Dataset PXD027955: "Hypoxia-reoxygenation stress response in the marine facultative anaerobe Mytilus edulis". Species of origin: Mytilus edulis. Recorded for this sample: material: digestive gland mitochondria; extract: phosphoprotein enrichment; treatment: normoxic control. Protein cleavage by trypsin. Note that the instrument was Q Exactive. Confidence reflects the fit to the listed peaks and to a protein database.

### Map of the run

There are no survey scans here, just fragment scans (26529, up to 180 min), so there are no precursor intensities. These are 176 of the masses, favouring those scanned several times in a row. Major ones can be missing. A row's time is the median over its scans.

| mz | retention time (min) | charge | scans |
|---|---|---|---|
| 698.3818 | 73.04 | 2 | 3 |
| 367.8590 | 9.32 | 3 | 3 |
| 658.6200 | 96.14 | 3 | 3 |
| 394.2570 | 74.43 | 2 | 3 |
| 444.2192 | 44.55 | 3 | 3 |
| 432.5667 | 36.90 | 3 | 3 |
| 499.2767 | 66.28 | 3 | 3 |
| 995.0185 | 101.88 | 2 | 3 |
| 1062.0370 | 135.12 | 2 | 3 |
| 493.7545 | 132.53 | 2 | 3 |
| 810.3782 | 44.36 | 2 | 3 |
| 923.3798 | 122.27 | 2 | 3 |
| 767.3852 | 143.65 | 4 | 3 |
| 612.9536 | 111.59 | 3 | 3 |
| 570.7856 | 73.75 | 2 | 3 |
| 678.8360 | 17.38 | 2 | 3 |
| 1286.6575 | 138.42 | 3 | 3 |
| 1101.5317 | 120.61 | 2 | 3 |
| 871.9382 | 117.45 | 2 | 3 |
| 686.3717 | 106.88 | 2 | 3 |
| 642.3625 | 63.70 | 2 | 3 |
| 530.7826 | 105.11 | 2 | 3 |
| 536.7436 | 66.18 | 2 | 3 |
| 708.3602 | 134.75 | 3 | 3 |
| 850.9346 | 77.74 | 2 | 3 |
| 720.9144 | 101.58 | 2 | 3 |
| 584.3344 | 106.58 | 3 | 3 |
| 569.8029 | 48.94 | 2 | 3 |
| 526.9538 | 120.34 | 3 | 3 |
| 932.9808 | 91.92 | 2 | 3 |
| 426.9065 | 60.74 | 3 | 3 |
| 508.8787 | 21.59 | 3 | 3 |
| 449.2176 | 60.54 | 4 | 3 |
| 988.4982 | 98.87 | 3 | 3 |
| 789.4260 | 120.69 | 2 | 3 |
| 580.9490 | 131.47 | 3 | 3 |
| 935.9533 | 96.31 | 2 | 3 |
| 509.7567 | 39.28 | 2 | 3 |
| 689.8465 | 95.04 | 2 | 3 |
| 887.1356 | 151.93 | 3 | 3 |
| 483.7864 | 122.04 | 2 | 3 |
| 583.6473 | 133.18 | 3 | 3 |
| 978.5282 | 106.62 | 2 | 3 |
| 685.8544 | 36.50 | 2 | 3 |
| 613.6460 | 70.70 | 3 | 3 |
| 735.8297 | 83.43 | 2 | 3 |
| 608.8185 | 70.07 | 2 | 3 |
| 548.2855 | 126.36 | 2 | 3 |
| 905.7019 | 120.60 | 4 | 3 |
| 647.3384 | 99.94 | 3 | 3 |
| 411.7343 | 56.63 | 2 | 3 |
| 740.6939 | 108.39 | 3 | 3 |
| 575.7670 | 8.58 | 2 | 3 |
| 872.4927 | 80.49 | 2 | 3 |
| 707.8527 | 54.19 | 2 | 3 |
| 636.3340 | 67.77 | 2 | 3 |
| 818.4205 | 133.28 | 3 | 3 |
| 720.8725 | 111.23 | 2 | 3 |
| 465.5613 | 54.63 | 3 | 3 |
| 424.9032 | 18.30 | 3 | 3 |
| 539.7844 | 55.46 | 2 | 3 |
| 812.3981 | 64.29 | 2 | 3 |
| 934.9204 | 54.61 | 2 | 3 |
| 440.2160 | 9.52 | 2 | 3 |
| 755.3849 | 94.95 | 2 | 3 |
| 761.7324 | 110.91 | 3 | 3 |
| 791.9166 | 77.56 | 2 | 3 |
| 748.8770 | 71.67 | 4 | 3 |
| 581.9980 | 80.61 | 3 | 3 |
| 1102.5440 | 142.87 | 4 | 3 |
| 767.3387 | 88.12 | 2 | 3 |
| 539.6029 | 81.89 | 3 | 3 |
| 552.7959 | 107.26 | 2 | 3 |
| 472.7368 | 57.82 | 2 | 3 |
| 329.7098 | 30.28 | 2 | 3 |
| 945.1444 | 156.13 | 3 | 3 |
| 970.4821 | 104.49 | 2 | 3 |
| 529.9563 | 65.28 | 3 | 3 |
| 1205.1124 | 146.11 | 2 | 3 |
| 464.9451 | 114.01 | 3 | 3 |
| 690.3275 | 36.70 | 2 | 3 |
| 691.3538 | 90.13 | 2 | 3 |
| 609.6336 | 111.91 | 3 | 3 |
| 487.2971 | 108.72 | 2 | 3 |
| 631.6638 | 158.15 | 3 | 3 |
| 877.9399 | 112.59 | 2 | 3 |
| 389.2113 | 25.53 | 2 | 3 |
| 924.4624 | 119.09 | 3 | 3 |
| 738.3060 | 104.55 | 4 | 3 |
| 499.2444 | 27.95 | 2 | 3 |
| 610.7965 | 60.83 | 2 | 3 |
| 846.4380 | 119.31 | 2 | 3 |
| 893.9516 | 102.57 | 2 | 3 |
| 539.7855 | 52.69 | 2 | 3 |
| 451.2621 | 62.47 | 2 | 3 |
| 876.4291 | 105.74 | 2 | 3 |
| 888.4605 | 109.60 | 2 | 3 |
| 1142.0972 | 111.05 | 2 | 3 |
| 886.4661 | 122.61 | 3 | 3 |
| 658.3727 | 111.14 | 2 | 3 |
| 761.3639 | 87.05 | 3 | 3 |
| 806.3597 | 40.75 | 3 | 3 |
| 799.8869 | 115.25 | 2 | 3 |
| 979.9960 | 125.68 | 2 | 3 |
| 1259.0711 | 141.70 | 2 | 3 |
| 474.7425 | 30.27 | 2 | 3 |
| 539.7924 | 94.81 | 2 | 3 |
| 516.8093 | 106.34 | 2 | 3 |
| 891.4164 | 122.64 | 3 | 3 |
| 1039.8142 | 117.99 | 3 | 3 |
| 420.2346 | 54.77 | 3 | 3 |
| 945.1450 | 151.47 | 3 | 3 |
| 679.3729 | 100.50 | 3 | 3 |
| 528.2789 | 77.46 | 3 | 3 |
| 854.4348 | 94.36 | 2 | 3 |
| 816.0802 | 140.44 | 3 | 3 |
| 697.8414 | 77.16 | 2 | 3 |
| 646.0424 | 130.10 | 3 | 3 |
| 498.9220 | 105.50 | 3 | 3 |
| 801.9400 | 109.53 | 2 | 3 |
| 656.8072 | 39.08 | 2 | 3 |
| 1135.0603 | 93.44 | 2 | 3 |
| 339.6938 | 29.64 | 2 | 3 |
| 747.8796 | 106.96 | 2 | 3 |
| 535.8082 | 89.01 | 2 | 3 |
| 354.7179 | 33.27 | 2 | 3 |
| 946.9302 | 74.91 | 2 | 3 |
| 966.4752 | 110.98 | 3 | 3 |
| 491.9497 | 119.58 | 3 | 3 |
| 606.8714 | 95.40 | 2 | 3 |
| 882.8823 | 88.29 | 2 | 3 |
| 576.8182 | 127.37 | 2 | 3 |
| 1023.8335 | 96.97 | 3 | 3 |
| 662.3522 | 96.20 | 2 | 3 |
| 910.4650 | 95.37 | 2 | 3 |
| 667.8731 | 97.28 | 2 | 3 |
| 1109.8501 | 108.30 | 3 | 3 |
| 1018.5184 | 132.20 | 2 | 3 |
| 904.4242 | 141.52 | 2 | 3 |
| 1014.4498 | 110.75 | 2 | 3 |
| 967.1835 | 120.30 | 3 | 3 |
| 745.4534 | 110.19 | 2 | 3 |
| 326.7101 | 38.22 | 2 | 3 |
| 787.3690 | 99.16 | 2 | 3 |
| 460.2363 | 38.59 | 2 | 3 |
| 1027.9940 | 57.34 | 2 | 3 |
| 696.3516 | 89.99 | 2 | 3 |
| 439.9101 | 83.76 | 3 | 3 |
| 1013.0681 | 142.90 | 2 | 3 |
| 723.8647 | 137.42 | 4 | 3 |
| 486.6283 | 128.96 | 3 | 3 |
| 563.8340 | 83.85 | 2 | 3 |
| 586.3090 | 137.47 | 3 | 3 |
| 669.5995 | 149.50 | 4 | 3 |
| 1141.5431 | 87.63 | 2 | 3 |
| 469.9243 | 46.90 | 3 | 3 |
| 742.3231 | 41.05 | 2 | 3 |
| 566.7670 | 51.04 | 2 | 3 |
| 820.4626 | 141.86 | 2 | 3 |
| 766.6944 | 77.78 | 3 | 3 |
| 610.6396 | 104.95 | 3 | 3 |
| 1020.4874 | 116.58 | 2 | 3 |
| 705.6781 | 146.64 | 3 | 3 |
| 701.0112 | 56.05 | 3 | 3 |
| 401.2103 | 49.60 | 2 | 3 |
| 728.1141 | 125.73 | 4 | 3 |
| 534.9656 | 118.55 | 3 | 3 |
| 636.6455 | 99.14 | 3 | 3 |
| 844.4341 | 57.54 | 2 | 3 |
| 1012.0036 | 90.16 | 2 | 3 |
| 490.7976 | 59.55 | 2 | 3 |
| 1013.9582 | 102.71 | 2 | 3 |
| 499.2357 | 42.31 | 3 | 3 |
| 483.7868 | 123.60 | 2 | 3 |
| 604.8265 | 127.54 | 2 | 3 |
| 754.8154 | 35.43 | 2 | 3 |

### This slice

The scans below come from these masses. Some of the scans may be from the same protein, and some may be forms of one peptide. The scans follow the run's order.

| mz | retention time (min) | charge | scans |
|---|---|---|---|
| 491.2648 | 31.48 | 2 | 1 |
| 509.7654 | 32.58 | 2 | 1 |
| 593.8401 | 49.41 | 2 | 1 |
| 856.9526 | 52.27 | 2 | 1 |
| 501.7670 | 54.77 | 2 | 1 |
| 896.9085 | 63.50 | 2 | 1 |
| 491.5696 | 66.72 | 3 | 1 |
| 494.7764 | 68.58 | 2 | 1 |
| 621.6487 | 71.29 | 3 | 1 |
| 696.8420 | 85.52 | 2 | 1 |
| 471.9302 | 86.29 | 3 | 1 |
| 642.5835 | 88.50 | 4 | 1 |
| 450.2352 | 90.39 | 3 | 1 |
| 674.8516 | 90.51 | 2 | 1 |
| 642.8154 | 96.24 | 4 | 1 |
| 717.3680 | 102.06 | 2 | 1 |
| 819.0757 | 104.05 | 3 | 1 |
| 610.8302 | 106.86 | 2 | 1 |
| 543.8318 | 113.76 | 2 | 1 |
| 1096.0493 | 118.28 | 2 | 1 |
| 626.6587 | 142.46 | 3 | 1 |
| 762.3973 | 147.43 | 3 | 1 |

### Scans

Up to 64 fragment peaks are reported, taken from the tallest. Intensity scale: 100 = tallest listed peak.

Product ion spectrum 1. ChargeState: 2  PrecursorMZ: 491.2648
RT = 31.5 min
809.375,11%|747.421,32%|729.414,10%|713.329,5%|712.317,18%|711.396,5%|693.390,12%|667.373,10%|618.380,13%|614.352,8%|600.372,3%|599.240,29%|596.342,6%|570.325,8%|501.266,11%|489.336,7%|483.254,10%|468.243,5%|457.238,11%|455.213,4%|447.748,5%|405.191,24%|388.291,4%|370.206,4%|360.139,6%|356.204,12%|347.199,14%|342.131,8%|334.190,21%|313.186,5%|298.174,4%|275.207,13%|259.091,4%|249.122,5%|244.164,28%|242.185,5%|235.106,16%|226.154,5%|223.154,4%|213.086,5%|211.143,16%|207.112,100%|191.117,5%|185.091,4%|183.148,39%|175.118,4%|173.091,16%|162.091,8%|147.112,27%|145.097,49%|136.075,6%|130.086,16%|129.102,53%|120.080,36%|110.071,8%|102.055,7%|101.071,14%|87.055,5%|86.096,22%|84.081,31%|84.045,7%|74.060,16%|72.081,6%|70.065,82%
Possible identities: {"SFEETLKK": 0.99}
Source protein: 5MP1/2-like HEAT domain-containing protein (MEDL_25034, A0A8S3RS40)
Annotated peaks: immonium T 74.060 | immonium E-H2O 84.045 | immonium K-NH3 84.081 | immonium L/I 86.096 | immonium E 102.055 | immonium F 120.080 | y(1)-H2O 129.102 | y(1)-NH3 130.086 | y(1) 147.112 | a(2) 207.112 | b(2) 235.106 | y(2) 275.207 | internal EET 360.139 | y(3) 388.291 | y(7)²⁺ 447.748 | y(4) 489.336 | y(5)-H2O 600.372 | y(5) 618.380 | y(6)-H2O 729.414 | y(6) 747.421

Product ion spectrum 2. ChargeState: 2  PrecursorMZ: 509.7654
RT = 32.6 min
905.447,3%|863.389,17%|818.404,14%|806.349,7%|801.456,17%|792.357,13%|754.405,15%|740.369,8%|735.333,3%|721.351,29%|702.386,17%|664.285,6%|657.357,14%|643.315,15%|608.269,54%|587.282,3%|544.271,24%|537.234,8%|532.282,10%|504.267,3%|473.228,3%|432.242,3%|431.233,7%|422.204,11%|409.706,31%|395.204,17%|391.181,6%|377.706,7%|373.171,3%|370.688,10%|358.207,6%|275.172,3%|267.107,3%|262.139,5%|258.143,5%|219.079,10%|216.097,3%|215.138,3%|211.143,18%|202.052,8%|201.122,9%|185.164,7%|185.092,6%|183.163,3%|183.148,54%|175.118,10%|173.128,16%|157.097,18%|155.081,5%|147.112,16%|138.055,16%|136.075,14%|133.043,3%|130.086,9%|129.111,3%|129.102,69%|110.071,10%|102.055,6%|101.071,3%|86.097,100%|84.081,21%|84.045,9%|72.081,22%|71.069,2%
Possible identities: {"LSPIADM[Oxidation]QK": 0.99}
Source protein: 5MP1/2-like HEAT domain-containing protein (MEDL_25034, A0A8S3RS40)
Annotated peaks: immonium Q-NH3 84.045 | immonium K-NH3 84.081 | immonium L/I 86.097 | immonium Q 101.071 | y(1)-H2O 129.102 | y(1)-NH3 130.086 | y(1) 147.112 | a(2) 173.128 | b(2) 201.122 | y(2)-NH3 258.143 | y(2) 275.172 | y(3)-CH4SO 358.207 | y(7)-CH4SO²⁺ 377.706 | y(7)²⁺ 409.706 | y(3) 422.204 | y(4) 537.234 | y(5)-CH4SO 544.271 | y(5) 608.269 | y(6)-CH4SO 657.357 | y(6) 721.351 | y(7)-CH4SO 754.405 | y(7) 818.404

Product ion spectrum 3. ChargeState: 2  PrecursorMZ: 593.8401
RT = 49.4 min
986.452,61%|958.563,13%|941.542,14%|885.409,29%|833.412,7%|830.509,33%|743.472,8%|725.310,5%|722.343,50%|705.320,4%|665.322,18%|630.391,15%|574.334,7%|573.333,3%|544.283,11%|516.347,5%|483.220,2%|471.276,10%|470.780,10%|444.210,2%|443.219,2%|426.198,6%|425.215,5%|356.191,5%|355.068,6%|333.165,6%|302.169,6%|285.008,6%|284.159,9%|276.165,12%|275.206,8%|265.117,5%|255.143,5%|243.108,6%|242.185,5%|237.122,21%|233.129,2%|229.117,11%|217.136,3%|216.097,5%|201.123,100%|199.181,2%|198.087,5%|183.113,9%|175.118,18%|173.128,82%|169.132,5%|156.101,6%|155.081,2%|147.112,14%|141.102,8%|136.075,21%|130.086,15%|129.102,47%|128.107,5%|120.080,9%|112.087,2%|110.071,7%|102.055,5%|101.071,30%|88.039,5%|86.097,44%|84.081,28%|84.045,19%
Possible identities: {"DIQSINGALKK": 0.99}
Source protein: 5MP1/2-like HEAT domain-containing protein (MEDL_25034, A0A8S3RS40)
Annotated peaks: immonium Q-NH3 84.045 | immonium K-NH3 84.081 | immonium L/I 86.097 | a(1) 88.039 | immonium Q 101.071 | y(1)-H2O 129.102 | y(1)-NH3 130.086 | y(1) 147.112 | a(2) 201.123 | b(2) 229.117 | internal NGA 243.108 | y(2) 275.206 | internal INGA 356.191 | b(4)-H2O 426.198 | internal QSIN 443.219 | b(4) 444.210 | y(9)-H2O²⁺ 470.780 | y(9)-NH3²⁺ 471.276 | y(5) 516.347 | y(6) 630.391 | y(7) 743.472 | y(8) 830.509 | y(9)-NH3 941.542 | y(9) 958.563

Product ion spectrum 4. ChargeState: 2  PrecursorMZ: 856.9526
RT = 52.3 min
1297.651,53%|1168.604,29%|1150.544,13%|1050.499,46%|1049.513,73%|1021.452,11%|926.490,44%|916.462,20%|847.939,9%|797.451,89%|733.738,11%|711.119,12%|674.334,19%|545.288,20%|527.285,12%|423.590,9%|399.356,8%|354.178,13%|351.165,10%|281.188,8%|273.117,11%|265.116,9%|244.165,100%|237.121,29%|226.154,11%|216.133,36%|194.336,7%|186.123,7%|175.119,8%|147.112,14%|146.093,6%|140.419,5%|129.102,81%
Possible identities: {"ISSKEEIEPAANSLPK": 0.90}
Source protein: Protein farnesyltransferase subunit beta (MEDL_48015, A0A8S3U3K2)
Annotated peaks: y(1)-H2O 129.102 | y(1) 147.112 | internal SK 216.133 | y(2)-H2O 226.154 | y(2) 244.165 | internal ANS 273.117 | internal PAAN 354.178 | b(5)-H2O 527.285 | b(5) 545.288 | b(6) 674.334 | y(8) 797.451 | p-H2O²⁺ 847.939 | b(8) 916.462 | y(9) 926.490 | y(11) 1168.604 | y(12) 1297.651

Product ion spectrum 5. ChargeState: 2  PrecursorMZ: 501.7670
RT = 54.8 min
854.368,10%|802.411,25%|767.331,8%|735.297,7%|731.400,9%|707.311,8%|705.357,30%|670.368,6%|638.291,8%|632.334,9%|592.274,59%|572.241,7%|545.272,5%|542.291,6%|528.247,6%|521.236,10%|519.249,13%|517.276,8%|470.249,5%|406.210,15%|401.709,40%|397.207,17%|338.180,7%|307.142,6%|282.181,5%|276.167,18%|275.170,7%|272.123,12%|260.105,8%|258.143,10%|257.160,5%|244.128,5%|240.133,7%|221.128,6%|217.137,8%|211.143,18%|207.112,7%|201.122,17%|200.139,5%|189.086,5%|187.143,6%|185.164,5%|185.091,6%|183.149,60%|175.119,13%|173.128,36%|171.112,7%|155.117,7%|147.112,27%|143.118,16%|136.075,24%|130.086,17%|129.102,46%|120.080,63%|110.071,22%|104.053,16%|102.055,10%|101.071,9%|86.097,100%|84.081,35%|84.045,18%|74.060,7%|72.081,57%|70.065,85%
Compared with scan 2, the neutral mass is about 16.00 Da lighter. Shared peaks include that scan's b(2), y(1) and y(2). Shifted by that mass: that scan's y(3) to 406.210, y(4) to 521.236, y(5) to 592.274, y(6) to 705.357, y(7) to 802.411.
Possible identities: {"LSPIADMQK": 0.99}
Source protein: 5MP1/2-like HEAT domain-containing protein (MEDL_25034, A0A8S3RS40)
Annotated peaks: immonium P 70.065 | immonium Q-NH3 84.045 | immonium K-NH3 84.081 | immonium L/I 86.097 | immonium Q 101.071 | immonium M 104.053 | y(1)-H2O 129.102 | y(1)-NH3 130.086 | y(1) 147.112 | a(2) 173.128 | internal PI-CO 183.149 | internal SP 185.091 | b(2) 201.122 | internal PI 211.143 | y(2)-H2O 257.160 | y(2)-NH3 258.143 | internal MQ 260.105 | y(2) 275.170 | internal PIA 282.181 | internal PIAD 397.207 | y(7)²⁺ 401.709 | y(3) 406.210 | y(4) 521.236 | internal PIADM 528.247 | y(5) 592.274 | y(6) 705.357 | y(7) 802.411

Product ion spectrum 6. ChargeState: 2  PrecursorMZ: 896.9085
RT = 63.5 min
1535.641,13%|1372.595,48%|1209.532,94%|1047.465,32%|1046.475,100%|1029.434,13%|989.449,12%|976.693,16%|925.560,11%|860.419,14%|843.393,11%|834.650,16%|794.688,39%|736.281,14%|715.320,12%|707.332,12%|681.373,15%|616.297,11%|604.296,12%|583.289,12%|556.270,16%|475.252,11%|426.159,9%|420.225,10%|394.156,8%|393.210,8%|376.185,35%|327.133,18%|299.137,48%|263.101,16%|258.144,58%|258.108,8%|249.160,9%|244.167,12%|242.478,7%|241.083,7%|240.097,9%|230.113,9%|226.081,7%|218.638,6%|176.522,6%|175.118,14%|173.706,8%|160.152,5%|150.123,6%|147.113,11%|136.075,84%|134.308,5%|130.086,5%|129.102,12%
Possible identities: {"SGIYYYGEQQEQEAK": 0.99}
Source protein: Mitochondrial peptide methionine sulfoxide reductase (MEDL_38903, A0A8S3T327)
Annotated peaks: y(1)-H2O 129.102 | y(1)-NH3 130.086 | immonium Y 136.075 | y(1) 147.113 | internal EQ-CO 230.113 | internal EQ-H2O 240.097 | internal EQ 258.108 | b(3) 258.144 | internal YY-CO 299.137 | internal YY 327.133 | y(4) 475.252 | y(5) 604.296 | y(6)-NH3 715.320 | y(7)-NH3 843.393 | y(7) 860.419 | y(8) 989.449 | y(9)-NH3 1029.434 | y(9) 1046.475 | y(10) 1209.532 | y(11) 1372.595 | y(12) 1535.641

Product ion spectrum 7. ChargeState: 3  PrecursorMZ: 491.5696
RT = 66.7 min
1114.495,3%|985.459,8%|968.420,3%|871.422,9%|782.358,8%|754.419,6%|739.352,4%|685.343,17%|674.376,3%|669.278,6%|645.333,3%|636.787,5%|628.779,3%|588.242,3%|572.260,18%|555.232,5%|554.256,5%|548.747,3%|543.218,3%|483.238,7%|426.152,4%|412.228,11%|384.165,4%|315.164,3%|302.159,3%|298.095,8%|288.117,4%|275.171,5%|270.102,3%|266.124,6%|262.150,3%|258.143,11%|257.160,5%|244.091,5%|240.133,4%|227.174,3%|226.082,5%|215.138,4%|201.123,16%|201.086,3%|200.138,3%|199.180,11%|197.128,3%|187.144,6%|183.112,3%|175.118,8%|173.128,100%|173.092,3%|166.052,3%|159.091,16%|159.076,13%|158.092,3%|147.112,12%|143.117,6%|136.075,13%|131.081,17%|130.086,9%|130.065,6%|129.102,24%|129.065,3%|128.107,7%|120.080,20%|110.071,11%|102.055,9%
Possible identities: {"SLSAENWLC[Carbamidomethyl]HQK": 0.99}
Source protein: Protein farnesyltransferase subunit beta (MEDL_48015, A0A8S3U3K2)
Annotated peaks: immonium E 102.055 | immonium H 110.071 | y(1)-H2O 129.102 | y(1)-NH3 130.086 | internal SA-CO 131.081 | y(1) 147.112 | internal SA 159.076 | immonium W 159.091 | internal AE-CO 173.092 | a(2) 173.128 | b(2)-H2O 183.112 | internal AE 201.086 | b(2) 201.123 | internal EN-H2O 226.082 | internal EN 244.091 | y(2)-H2O 257.160 | y(2)-NH3 258.143 | internal HQ 266.124 | internal C[Carbamidomethyl]H-CO 270.102 | y(2) 275.171 | internal SAE 288.117 | internal C[Carbamidomethyl]H 298.095 | y(3) 412.228 | internal C[Carbamidomethyl]HQ 426.152 | y(8)-H2O²⁺ 548.747 | y(4)-NH3 555.232 | y(4) 572.260 | y(10)²⁺ 636.787 | y(5) 685.343 | y(6) 871.422 | y(7) 985.459 | y(8) 1114.495

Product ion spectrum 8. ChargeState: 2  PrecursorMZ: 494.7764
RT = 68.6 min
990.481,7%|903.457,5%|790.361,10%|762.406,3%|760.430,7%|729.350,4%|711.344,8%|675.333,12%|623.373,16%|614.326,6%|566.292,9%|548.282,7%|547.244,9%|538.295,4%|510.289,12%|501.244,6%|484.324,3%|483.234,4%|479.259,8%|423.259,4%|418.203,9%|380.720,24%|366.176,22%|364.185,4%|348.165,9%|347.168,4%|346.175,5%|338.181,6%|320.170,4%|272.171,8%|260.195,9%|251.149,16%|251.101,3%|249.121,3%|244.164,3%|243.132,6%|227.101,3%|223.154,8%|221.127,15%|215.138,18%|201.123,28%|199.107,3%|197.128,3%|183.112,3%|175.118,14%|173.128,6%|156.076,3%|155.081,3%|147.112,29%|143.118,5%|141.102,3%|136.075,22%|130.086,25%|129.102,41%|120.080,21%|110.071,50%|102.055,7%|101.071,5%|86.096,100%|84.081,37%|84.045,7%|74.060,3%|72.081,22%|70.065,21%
Possible identities: {"DLHLSYLK": 0.99}
Source protein: Protein farnesyltransferase subunit beta (MEDL_48015, A0A8S3U3K2)
Annotated peaks: immonium K-NH3 84.081 | immonium L/I 86.096 | immonium H 110.071 | y(1)-H2O 129.102 | y(1)-NH3 130.086 | immonium Y 136.075 | y(1) 147.112 | a(2) 201.123 | internal LH-CO 223.154 | internal SY 251.101 | internal LH 251.149 | y(2) 260.195 | a(3) 338.181 | internal LSY-H2O 346.175 | b(3)-H2O 348.165 | internal LSY 364.185 | b(3) 366.176 | y(6)²⁺ 380.720 | y(3) 423.259 | b(4) 479.259 | internal HLSY 501.244 | y(4) 510.289 | a(5) 538.295 | b(5)-H2O 548.282 | b(5) 566.292 | y(5) 623.373 | b(6)-H2O 711.344 | b(6) 729.350 | y(6) 760.430

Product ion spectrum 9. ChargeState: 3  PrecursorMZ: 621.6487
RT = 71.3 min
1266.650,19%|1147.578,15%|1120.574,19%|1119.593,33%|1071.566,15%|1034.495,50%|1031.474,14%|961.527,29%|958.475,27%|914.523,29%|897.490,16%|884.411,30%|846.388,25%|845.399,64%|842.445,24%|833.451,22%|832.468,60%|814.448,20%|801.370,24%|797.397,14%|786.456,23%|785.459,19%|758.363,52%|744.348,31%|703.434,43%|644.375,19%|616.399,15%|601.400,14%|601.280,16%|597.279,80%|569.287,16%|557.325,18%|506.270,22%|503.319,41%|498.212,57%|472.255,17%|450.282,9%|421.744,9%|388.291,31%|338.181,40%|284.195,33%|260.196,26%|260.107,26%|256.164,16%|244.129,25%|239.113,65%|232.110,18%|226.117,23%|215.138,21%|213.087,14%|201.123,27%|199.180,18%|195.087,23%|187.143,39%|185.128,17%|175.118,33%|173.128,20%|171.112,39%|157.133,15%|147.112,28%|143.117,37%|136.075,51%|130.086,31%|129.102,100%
Possible identities: {"THVC[Carbamidomethyl]VFGTEESIDKLK": 0.99}
Source protein: 5MP1/2-like HEAT domain-containing protein (MEDL_25034, A0A8S3RS40)
Annotated peaks: y(1)-H2O 129.102 | y(1)-NH3 130.086 | y(1) 147.112 | b(2) 239.113 | y(2) 260.196 | b(3) 338.181 | y(3) 388.291 | y(8)-H2O²⁺ 472.255 | b(4) 498.212 | y(4) 503.319 | a(5) 569.287 | b(5) 597.279 | y(5) 616.399 | y(6) 703.434 | b(6) 744.348 | b(7) 801.370 | y(7) 832.468 | b(8)-H2O 884.411 | y(8) 961.527 | y(10) 1119.593 | y(11) 1266.650
Likely also present: AVLLSPDDVANK, 2+, precursor 621.34. Ions: b(2) 171.112 | b(3) 284.195 | y(7) 758.363 | y(8) 845.399 | y(9) 958.475 | y(10) 1071.566

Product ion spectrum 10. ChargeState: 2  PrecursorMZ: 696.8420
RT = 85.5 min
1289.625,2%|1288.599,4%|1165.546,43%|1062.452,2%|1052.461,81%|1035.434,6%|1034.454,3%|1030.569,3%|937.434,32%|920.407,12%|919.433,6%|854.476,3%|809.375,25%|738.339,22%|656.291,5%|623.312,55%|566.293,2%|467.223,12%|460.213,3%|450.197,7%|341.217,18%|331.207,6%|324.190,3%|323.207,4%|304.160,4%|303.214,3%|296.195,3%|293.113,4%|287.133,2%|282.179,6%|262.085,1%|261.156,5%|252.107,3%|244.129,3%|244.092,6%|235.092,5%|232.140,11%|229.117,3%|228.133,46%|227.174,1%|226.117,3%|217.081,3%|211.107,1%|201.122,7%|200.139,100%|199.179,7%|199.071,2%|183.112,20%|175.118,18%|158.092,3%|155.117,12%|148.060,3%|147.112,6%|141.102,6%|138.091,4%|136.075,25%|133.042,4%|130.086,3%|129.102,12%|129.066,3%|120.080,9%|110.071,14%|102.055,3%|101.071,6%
Possible identities: {"NLIDQADGVYER": 0.99}
Source protein: Phosphoinositide phospholipase C (MEDL_67255, A0A8S3VD46)
Annotated peaks: immonium Q 101.071 | immonium E 102.055 | immonium Y 136.075 | y(1)-NH3 158.092 | y(1) 175.118 | internal LI-CO 199.179 | a(2) 200.139 | internal ID-CO 201.122 | b(2)-NH3 211.107 | internal LI 227.174 | b(2) 228.133 | internal ID 229.117 | internal DQ 244.092 | y(2)-NH3 287.133 | internal YE 293.113 | y(2) 304.160 | b(3)-H2O 323.207 | b(3)-NH3 324.190 | b(3) 341.217 | y(3)-NH3 450.197 | y(8)-H2O²⁺ 460.213 | y(3) 467.223 | y(4) 566.293 | y(5) 623.312 | y(6) 738.339 | y(7) 809.375 | y(8)-NH3 920.407 | y(8) 937.434 | y(9)-H2O 1034.454 | y(9)-NH3 1035.434 | y(9) 1052.461 | y(10) 1165.546

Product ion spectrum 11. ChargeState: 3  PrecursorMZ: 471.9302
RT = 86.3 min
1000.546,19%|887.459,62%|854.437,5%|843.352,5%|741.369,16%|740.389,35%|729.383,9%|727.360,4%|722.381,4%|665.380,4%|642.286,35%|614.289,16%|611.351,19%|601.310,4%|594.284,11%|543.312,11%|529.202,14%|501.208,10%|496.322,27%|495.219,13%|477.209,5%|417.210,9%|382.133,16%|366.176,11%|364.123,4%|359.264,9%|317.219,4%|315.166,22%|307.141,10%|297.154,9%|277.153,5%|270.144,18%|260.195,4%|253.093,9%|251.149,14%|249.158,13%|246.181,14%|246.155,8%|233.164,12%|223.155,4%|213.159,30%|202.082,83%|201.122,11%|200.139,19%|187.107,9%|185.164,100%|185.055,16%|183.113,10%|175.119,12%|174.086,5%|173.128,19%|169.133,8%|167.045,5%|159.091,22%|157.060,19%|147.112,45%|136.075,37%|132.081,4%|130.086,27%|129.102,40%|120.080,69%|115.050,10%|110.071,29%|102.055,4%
Possible identities: {"VLSNLFEDHLVK": 0.99}
Source protein: 5MP1/2-like HEAT domain-containing protein (MEDL_25034, A0A8S3RS40)
Annotated peaks: immonium E 102.055 | immonium H 110.071 | immonium F 120.080 | y(1)-H2O 129.102 | y(1)-NH3 130.086 | y(1) 147.112 | internal LS-CO 173.128 | internal SN-CO 174.086 | internal LS-H2O 183.113 | a(2) 185.164 | internal LS 201.122 | internal SN 202.082 | b(2) 213.159 | internal HL-CO 223.155 | y(2) 246.181 | internal HL 251.149 | internal DH 253.093 | internal LSN-H2O 297.154 | internal LSN 315.166 | y(3) 359.264 | internal EDH-H2O 364.123 | internal DHL 366.176 | internal EDH 382.133 | internal EDHL 495.219 | y(4) 496.322 | internal FEDH 529.202 | y(10)²⁺ 601.310 | y(5) 611.351 | y(6)-H2O 722.381 | y(6) 740.389 | y(7) 887.459 | y(8) 1000.546

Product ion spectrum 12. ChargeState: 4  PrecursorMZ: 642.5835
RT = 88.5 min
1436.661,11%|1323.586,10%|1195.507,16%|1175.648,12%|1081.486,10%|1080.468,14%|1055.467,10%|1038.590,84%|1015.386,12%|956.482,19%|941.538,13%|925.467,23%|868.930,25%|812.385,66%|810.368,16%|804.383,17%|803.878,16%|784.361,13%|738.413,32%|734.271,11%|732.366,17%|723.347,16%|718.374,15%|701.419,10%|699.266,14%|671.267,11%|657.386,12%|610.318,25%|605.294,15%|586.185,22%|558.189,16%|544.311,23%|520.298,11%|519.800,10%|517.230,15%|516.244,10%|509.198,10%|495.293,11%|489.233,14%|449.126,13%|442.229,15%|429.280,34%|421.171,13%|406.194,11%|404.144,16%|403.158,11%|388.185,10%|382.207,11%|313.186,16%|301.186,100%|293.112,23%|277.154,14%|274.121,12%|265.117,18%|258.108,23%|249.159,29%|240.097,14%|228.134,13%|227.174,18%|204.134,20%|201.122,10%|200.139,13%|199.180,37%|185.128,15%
Possible identities: {"ALQEYILIC[Carbamidomethyl]C[Carbamidomethyl]QHPGGGLIDKPGK": 0.99}
Source protein: Protein farnesyltransferase subunit beta (MEDL_48015, A0A8S3U3K2)
Annotated peaks: b(2) 185.128 | internal IL-CO 199.180 | y(2) 204.134 | internal IL 227.174 | internal GGL 228.134 | internal QE-H2O 240.097 | internal YI-CO 249.159 | internal QE 258.108 | internal EY-CO 265.117 | internal IC[Carbamidomethyl] 274.121 | internal YI 277.154 | internal EY 293.112 | y(3) 301.186 | b(3) 313.186 | internal PGGGL 382.207 | internal EYI-H2O 388.185 | internal QEY-H2O 403.158 | internal EYI 406.194 | internal QEY 421.171 | y(4) 429.280 | b(4) 442.229 | internal C[Carbamidomethyl]C[Carbamidomethyl]Q 449.126 | internal PGGGLI 495.293 | y(11)²⁺ 519.800 | y(11)²⁺+i 520.298 | y(5) 544.311 | internal C[Carbamidomethyl]C[Carbamidomethyl]QH 586.185 | b(5) 605.294 | y(6) 657.386 | b(6) 718.374 | y(14)²⁺ 732.366 | y(15)-NH3²⁺ 803.878 | y(15)-NH3²⁺+i 804.383 | y(15)²⁺ 812.385 | y(16)²⁺ 868.930 | y(17)²⁺ 925.467 | y(10) 941.538 | y(11) 1038.590 | y(12) 1175.648

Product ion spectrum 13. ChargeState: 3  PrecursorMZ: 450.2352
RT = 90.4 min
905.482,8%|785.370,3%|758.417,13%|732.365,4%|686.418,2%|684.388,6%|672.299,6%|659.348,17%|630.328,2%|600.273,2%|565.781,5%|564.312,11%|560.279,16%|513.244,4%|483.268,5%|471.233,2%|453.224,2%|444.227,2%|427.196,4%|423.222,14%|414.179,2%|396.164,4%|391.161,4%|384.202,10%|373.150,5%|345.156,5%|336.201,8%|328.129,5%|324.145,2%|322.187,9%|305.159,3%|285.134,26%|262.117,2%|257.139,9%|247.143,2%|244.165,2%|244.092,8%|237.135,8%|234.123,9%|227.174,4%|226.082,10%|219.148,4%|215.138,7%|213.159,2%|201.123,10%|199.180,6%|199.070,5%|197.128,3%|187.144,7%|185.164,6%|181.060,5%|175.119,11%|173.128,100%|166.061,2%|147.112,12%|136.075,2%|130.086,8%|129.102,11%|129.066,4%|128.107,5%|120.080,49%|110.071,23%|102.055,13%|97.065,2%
Possible identities: {"SLENFVVHFEK": 0.99}
Source protein: 5MP1/2-like HEAT domain-containing protein (MEDL_25034, A0A8S3RS40)
Annotated peaks: immonium E 102.055 | immonium H 110.071 | immonium F 120.080 | y(1)-H2O 129.102 | y(1)-NH3 130.086 | y(1) 147.112 | a(2) 173.128 | b(2) 201.123 | internal FV-CO 219.148 | internal EN-H2O 226.082 | internal NF-CO 234.123 | internal VH 237.135 | internal EN 244.092 | internal FV 247.143 | internal HF-CO 257.139 | internal NF 262.117 | internal HF 285.134 | internal VVH 336.201 | internal ENF-H2O 373.150 | internal VHF 384.202 | internal ENF 391.161 | internal HFE-H2O 396.164 | internal HFE 414.179 | y(3) 423.222 | p-H2O³⁺ 444.227 | internal FVVH 483.268 | internal VHFE 513.244 | y(4) 560.279 | y(9)-H2O²⁺ 565.781 | y(5) 659.348 | y(6) 758.417 | y(7) 905.482

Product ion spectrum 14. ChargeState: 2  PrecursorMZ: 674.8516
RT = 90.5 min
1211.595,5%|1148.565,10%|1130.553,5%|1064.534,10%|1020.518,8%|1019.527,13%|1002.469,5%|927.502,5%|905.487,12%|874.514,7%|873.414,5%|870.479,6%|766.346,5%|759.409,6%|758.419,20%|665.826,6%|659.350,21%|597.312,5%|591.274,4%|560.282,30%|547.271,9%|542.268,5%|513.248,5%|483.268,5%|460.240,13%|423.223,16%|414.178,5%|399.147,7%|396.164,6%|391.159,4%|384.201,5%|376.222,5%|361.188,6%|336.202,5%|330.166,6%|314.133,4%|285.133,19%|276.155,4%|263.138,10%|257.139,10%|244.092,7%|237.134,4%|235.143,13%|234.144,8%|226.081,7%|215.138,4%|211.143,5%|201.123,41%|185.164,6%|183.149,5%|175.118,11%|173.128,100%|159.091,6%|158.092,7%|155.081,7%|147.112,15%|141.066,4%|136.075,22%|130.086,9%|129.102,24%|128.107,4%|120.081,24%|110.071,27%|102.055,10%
Same neutral mass as scan 13, at another charge and at about the same time. Shared peaks include that scan's b(2), y(1), y(3), y(4), y(5), y(6) and y(7).
Possible identities: {"SLENFVVHFEK": 0.99}
Source protein: 5MP1/2-like HEAT domain-containing protein (MEDL_25034, A0A8S3RS40)
Annotated peaks: immonium E 102.055 | immonium H 110.071 | immonium F 120.081 | y(1)-H2O 129.102 | y(1)-NH3 130.086 | y(1) 147.112 | a(2) 173.128 | b(2) 201.123 | internal EN-H2O 226.081 | internal VH 237.134 | internal EN 244.092 | internal HF-CO 257.139 | y(2) 276.155 | internal HF 285.133 | b(3) 330.166 | internal VVH 336.202 | internal NFV 361.188 | internal VHF 384.201 | internal ENF 391.159 | internal HFE-H2O 396.164 | internal HFE 414.178 | y(3) 423.223 | internal FVVH 483.268 | internal VHFE 513.248 | y(4)-H2O 542.268 | y(4) 560.282 | b(5) 591.274 | y(5) 659.350 | y(6) 758.419 | y(7) 905.487 | y(8) 1019.527 | y(9)-H2O 1130.553 | y(9) 1148.565

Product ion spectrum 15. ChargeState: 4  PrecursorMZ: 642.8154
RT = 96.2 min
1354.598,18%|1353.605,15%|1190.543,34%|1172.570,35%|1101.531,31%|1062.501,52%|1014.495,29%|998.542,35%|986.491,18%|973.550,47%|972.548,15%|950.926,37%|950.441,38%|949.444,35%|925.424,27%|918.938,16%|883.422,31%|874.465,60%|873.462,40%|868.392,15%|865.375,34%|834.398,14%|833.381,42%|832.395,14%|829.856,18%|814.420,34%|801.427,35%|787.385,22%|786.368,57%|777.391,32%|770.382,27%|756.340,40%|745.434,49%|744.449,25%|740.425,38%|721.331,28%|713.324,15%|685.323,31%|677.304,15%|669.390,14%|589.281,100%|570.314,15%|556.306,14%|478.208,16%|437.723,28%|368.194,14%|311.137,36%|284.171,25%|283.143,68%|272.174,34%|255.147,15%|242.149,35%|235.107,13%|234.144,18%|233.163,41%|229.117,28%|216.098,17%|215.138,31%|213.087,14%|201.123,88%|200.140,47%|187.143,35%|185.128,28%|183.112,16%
Possible identities: {"LAGLSGAVAVAM[Oxidation]SAYGAHGFKDDESK": 0.99}
Source protein: Transmembrane protein 256 homolog (MEDL_62972, A0A8S3V4L4)
Annotated peaks: b(2) 185.128 | internal SGA 216.098 | y(2) 234.144 | b(3) 242.149 | y(4) 478.208 | b(7) 570.314 | b(8) 669.390 | y(12)²⁺ 677.304 | y(6) 721.331 | b(9) 740.425 | y(14)²⁺ 756.340 | y(15)²⁺ 829.856 | y(16)-CH4SO²⁺ 833.381 | y(16)²⁺ 865.375 | y(7) 868.392 | y(8) 925.424 | y(11) 1190.543 | y(12) 1353.605 | y(12)+i 1354.598

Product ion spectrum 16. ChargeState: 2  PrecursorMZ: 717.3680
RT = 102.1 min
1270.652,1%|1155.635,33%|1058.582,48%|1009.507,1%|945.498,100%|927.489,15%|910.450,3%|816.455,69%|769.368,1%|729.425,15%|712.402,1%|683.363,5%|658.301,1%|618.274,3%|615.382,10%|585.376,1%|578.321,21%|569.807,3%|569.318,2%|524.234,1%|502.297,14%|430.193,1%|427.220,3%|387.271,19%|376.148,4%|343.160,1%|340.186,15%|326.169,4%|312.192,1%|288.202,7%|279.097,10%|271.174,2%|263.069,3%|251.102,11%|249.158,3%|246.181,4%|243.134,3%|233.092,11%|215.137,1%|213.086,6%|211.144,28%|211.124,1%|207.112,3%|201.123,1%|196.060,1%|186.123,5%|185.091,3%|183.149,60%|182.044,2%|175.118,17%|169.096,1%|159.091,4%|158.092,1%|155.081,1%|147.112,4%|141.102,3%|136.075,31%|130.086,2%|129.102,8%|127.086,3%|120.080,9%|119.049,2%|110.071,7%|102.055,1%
Possible identities: {"YDPLESNLDVIR": 0.99}
Source protein: V-type proton ATPase 21 kDa proteolipid subunit c'' (MEDL_38112, A0A8S3ST96)
Annotated peaks: immonium E 102.055 | immonium Y 136.075 | y(1)-NH3 158.092 | y(1) 175.118 | internal PL-CO 183.149 | internal DP-CO 185.091 | internal PL 211.144 | internal DP 213.086 | internal LE-CO 215.137 | internal LE 243.134 | a(2) 251.102 | y(2)-NH3 271.174 | b(2) 279.097 | y(2) 288.202 | internal DPL 326.169 | internal PLE 340.186 | internal NLD 343.160 | b(3) 376.148 | y(3) 387.271 | internal PLES 427.220 | internal SNLD 430.193 | y(4) 502.297 | y(10)-H2O²⁺ 569.318 | y(10)-NH3²⁺ 569.807 | y(10)²⁺ 578.321 | y(5) 615.382 | b(5) 618.274 | y(6)-NH3 712.402 | y(6) 729.425 | y(7) 816.455 | y(8)-H2O 927.489 | y(8) 945.498 | y(9) 1058.582 | y(10) 1155.635 | y(11) 1270.652

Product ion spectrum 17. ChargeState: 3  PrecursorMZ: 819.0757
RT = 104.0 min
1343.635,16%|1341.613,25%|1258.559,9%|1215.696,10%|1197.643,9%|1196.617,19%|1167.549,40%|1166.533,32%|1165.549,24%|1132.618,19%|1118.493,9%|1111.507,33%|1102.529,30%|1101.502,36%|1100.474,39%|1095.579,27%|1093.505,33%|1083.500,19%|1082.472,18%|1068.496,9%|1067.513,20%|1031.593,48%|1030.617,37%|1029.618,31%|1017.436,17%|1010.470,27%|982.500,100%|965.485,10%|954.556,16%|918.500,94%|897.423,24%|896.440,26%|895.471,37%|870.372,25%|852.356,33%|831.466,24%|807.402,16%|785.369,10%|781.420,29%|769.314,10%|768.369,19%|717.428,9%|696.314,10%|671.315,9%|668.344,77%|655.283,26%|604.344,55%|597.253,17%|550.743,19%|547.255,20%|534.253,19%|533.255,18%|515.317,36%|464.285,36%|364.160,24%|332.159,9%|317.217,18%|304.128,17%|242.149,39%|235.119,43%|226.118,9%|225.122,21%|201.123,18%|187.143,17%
Possible identities: no peptide assigned

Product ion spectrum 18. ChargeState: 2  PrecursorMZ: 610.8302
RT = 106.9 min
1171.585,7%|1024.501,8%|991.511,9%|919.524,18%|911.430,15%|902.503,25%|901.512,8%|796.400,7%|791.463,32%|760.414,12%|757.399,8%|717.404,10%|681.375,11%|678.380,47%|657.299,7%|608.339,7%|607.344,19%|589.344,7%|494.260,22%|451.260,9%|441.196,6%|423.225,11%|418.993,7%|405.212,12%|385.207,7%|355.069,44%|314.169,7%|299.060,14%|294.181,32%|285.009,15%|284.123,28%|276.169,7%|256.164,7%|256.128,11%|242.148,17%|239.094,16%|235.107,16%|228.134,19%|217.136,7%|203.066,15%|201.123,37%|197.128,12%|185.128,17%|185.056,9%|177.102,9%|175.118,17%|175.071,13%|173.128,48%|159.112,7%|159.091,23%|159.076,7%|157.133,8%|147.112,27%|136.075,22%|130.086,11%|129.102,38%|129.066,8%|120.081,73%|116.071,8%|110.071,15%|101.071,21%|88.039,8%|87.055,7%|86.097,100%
Possible identities: {"DSVQLALAEFK": 0.99}
Source protein: Phosphoinositide phospholipase C (MEDL_67255, A0A8S3VD46)
Annotated peaks: immonium L/I 86.097 | a(1) 88.039 | immonium Q 101.071 | immonium F 120.081 | y(1)-H2O 129.102 | y(1)-NH3 130.086 | y(1) 147.112 | internal LA-CO 157.133 | a(2) 175.071 | b(2)-H2O 185.056 | internal LA 185.128 | b(2) 203.066 | internal VQ 228.134 | internal QL 242.148 | internal ALA 256.164 | y(2)-H2O 276.169 | b(3)-H2O 284.123 | y(2) 294.181 | internal LAE 314.169 | internal ALAE 385.207 | y(3)-H2O 405.212 | y(3) 423.225 | y(8)-H2O²⁺ 451.260 | y(4) 494.260 | y(5) 607.344 | y(6) 678.380 | y(7) 791.463 | y(8)-H2O 901.512 | y(8)-NH3 902.503 | y(8) 919.524

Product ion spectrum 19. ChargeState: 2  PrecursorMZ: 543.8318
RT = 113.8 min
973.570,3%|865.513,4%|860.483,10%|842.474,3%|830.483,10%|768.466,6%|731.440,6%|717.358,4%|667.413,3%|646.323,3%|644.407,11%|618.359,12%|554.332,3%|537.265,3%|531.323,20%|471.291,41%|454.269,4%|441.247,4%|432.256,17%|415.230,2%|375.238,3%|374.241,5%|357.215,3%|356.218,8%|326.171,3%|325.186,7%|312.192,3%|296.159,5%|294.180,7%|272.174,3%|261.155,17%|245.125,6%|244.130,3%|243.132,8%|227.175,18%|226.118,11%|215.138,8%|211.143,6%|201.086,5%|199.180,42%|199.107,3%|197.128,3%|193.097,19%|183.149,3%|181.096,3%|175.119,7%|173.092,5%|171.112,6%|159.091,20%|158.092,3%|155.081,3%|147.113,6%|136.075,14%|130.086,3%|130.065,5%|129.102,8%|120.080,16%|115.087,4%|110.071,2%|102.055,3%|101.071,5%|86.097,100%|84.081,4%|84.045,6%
Possible identities: {"LLELFPLNK": 0.99}
Source protein: 5MP1/2-like HEAT domain-containing protein (MEDL_25034, A0A8S3RS40)
Annotated peaks: immonium E-H2O 84.045 | immonium K-NH3 84.081 | immonium L/I 86.097 | immonium E 102.055 | immonium F 120.080 | y(1)-H2O 129.102 | y(1)-NH3 130.086 | y(1) 147.113 | internal PL-CO 183.149 | a(2) 199.180 | internal PL 211.143 | internal LE-CO 215.138 | b(2) 227.175 | internal LE 243.132 | y(2)-NH3 244.130 | y(2) 261.155 | internal PLN 325.186 | b(3) 356.218 | y(3)-NH3 357.215 | y(3) 374.241 | y(4)-NH3 454.269 | y(4) 471.291 | y(5) 618.359 | y(6) 731.440 | y(7)-H2O 842.474 | y(7) 860.483 | y(8) 973.570
Likely also present: GYPTLLFFK, 2+, precursor 543.30. Ions: y(2) 294.180 | y(3) 441.247 | y(4) 554.332 | y(5) 667.413 | y(6) 768.466 | y(7) 865.513

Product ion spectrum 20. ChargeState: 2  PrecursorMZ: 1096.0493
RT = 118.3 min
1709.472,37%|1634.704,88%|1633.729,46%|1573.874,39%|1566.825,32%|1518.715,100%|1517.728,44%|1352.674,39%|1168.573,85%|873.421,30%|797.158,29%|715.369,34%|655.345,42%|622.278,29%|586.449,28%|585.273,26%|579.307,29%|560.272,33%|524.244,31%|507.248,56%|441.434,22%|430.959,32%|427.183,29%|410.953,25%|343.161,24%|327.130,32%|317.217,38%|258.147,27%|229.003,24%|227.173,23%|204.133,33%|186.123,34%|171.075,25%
Possible identities: unidentified

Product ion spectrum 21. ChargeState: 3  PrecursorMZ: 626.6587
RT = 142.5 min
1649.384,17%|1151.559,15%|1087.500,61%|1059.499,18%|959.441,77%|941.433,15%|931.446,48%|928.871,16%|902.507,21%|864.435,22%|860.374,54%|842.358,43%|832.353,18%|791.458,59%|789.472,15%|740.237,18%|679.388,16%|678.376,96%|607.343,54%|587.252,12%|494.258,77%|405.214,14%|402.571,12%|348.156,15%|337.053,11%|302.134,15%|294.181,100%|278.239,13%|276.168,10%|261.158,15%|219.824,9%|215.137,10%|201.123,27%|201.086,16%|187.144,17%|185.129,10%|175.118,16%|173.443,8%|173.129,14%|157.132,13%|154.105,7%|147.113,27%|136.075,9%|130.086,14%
Against scan 18, this peptide measures about 657.31 Da heavier. Recurring here: that scan's y(1), y(2), y(4), y(5), y(6) and y(7). Moved by the same mass: scan 18's b(2) to 860.374 (b(8) here).
Possible identities: {"DGTDLRDSVQLALAEFK": 0.99}
Source protein: Phosphoinositide phospholipase C (MEDL_67255, A0A8S3VD46)
Annotated peaks: y(1)-NH3 130.086 | y(1) 147.113 | internal LA-CO 157.132 | internal LA 185.129 | internal AE 201.086 | y(2)-H2O 276.168 | y(2) 294.181 | internal DSV 302.134 | internal AEF 348.156 | y(3)-H2O 405.214 | y(4) 494.258 | y(5) 607.343 | y(6) 678.376 | y(7) 791.458 | b(8)-H2O 842.358 | b(8) 860.374 | y(8)-NH3 902.507 | a(9) 931.446 | b(9)-H2O 941.433 | b(9) 959.441 | a(10) 1059.499 | b(10) 1087.500

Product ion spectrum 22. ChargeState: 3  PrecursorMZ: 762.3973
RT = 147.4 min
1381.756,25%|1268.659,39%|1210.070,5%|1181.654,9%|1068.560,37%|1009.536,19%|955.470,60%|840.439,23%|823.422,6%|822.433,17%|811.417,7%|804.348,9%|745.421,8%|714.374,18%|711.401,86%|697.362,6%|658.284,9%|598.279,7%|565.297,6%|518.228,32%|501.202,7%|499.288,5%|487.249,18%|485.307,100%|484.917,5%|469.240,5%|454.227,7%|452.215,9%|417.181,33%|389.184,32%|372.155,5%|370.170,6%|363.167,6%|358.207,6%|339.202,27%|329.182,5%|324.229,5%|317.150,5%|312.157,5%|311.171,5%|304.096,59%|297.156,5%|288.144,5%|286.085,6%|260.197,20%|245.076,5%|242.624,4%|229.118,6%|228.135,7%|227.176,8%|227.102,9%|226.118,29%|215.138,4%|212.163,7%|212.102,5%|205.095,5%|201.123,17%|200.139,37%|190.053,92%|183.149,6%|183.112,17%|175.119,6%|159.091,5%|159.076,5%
Possible identities: none found

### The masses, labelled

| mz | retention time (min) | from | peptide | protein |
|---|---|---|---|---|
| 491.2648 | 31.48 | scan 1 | SFEETLKK | 5MP1/2-like HEAT domain-containing protein (A0A8S3RS40) |
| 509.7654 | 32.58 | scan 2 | LSPIADM[Oxidation]QK | 5MP1/2-like HEAT domain-containing protein (A0A8S3RS40) |
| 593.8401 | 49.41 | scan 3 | DIQSINGALKK | 5MP1/2-like HEAT domain-containing protein (A0A8S3RS40) |
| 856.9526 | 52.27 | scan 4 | ISSKEEIEPAANSLPK | Protein farnesyltransferase subunit beta (A0A8S3U3K2) |
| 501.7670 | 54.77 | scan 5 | LSPIADMQK | 5MP1/2-like HEAT domain-containing protein (A0A8S3RS40) |
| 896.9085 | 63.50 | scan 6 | SGIYYYGEQQEQEAK | Mitochondrial peptide methionine sulfoxide reductase (A0A8S3T327) |
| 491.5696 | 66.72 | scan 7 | SLSAENWLC[Carbamidomethyl]HQK | Protein farnesyltransferase subunit beta (A0A8S3U3K2) |
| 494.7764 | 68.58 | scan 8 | DLHLSYLK | Protein farnesyltransferase subunit beta (A0A8S3U3K2) |
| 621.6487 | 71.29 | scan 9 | THVC[Carbamidomethyl]VFGTEESIDKLK | 5MP1/2-like HEAT domain-containing protein (A0A8S3RS40) |
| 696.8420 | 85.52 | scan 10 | NLIDQADGVYER | Phosphoinositide phospholipase C (A0A8S3VD46) |
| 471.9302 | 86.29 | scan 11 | VLSNLFEDHLVK | 5MP1/2-like HEAT domain-containing protein (A0A8S3RS40) |
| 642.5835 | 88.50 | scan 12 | ALQEYILIC[Carbamidomethyl]C[Carbamidomethyl]QHPGGGLIDKPGK | Protein farnesyltransferase subunit beta (A0A8S3U3K2) |
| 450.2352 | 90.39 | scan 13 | SLENFVVHFEK | 5MP1/2-like HEAT domain-containing protein (A0A8S3RS40) |
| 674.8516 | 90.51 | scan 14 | SLENFVVHFEK | 5MP1/2-like HEAT domain-containing protein (A0A8S3RS40) |
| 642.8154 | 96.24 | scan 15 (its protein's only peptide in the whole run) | LAGLSGAVAVAM[Oxidation]SAYGAHGFKDDESK | Transmembrane protein 256 homolog (A0A8S3V4L4) (rests on one peptide) |
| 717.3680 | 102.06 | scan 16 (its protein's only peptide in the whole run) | YDPLESNLDVIR | V-type proton ATPase 21 kDa proteolipid subunit c'' (A0A8S3ST96) (rests on one peptide) |
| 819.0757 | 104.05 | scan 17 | no label | - |
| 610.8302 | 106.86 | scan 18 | DSVQLALAEFK | Phosphoinositide phospholipase C (A0A8S3VD46) |
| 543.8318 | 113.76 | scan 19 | LLELFPLNK | 5MP1/2-like HEAT domain-containing protein (A0A8S3RS40) |
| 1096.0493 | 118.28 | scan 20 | no label | - |
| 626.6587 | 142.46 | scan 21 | DGTDLRDSVQLALAEFK | Phosphoinositide phospholipase C (A0A8S3VD46) |
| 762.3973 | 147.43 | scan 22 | no label | - |

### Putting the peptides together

- Scans 1, 2, 3, 5, 9, 11, 13, 14 and 19: 7 peptides of 5MP1/2-like HEAT domain-containing protein (MEDL_25034, A0A8S3RS40). These scans cover residues 97-112, 131-138, 171-182, 202-212, 219-227, 229-239 and 242-250 of its 313 residues.
- Scans 4, 7, 8 and 12: 4 peptides of Protein farnesyltransferase subunit beta (MEDL_48015, A0A8S3U3K2). These scans cover residues 46-61, 65-72 and 311-345 of its 410 residues.
- Scans 10, 18 and 21: 3 peptides of Phosphoinositide phospholipase C (MEDL_67255, A0A8S3VD46). These scans cover residues 656-672 and 740-751 of its 981 residues.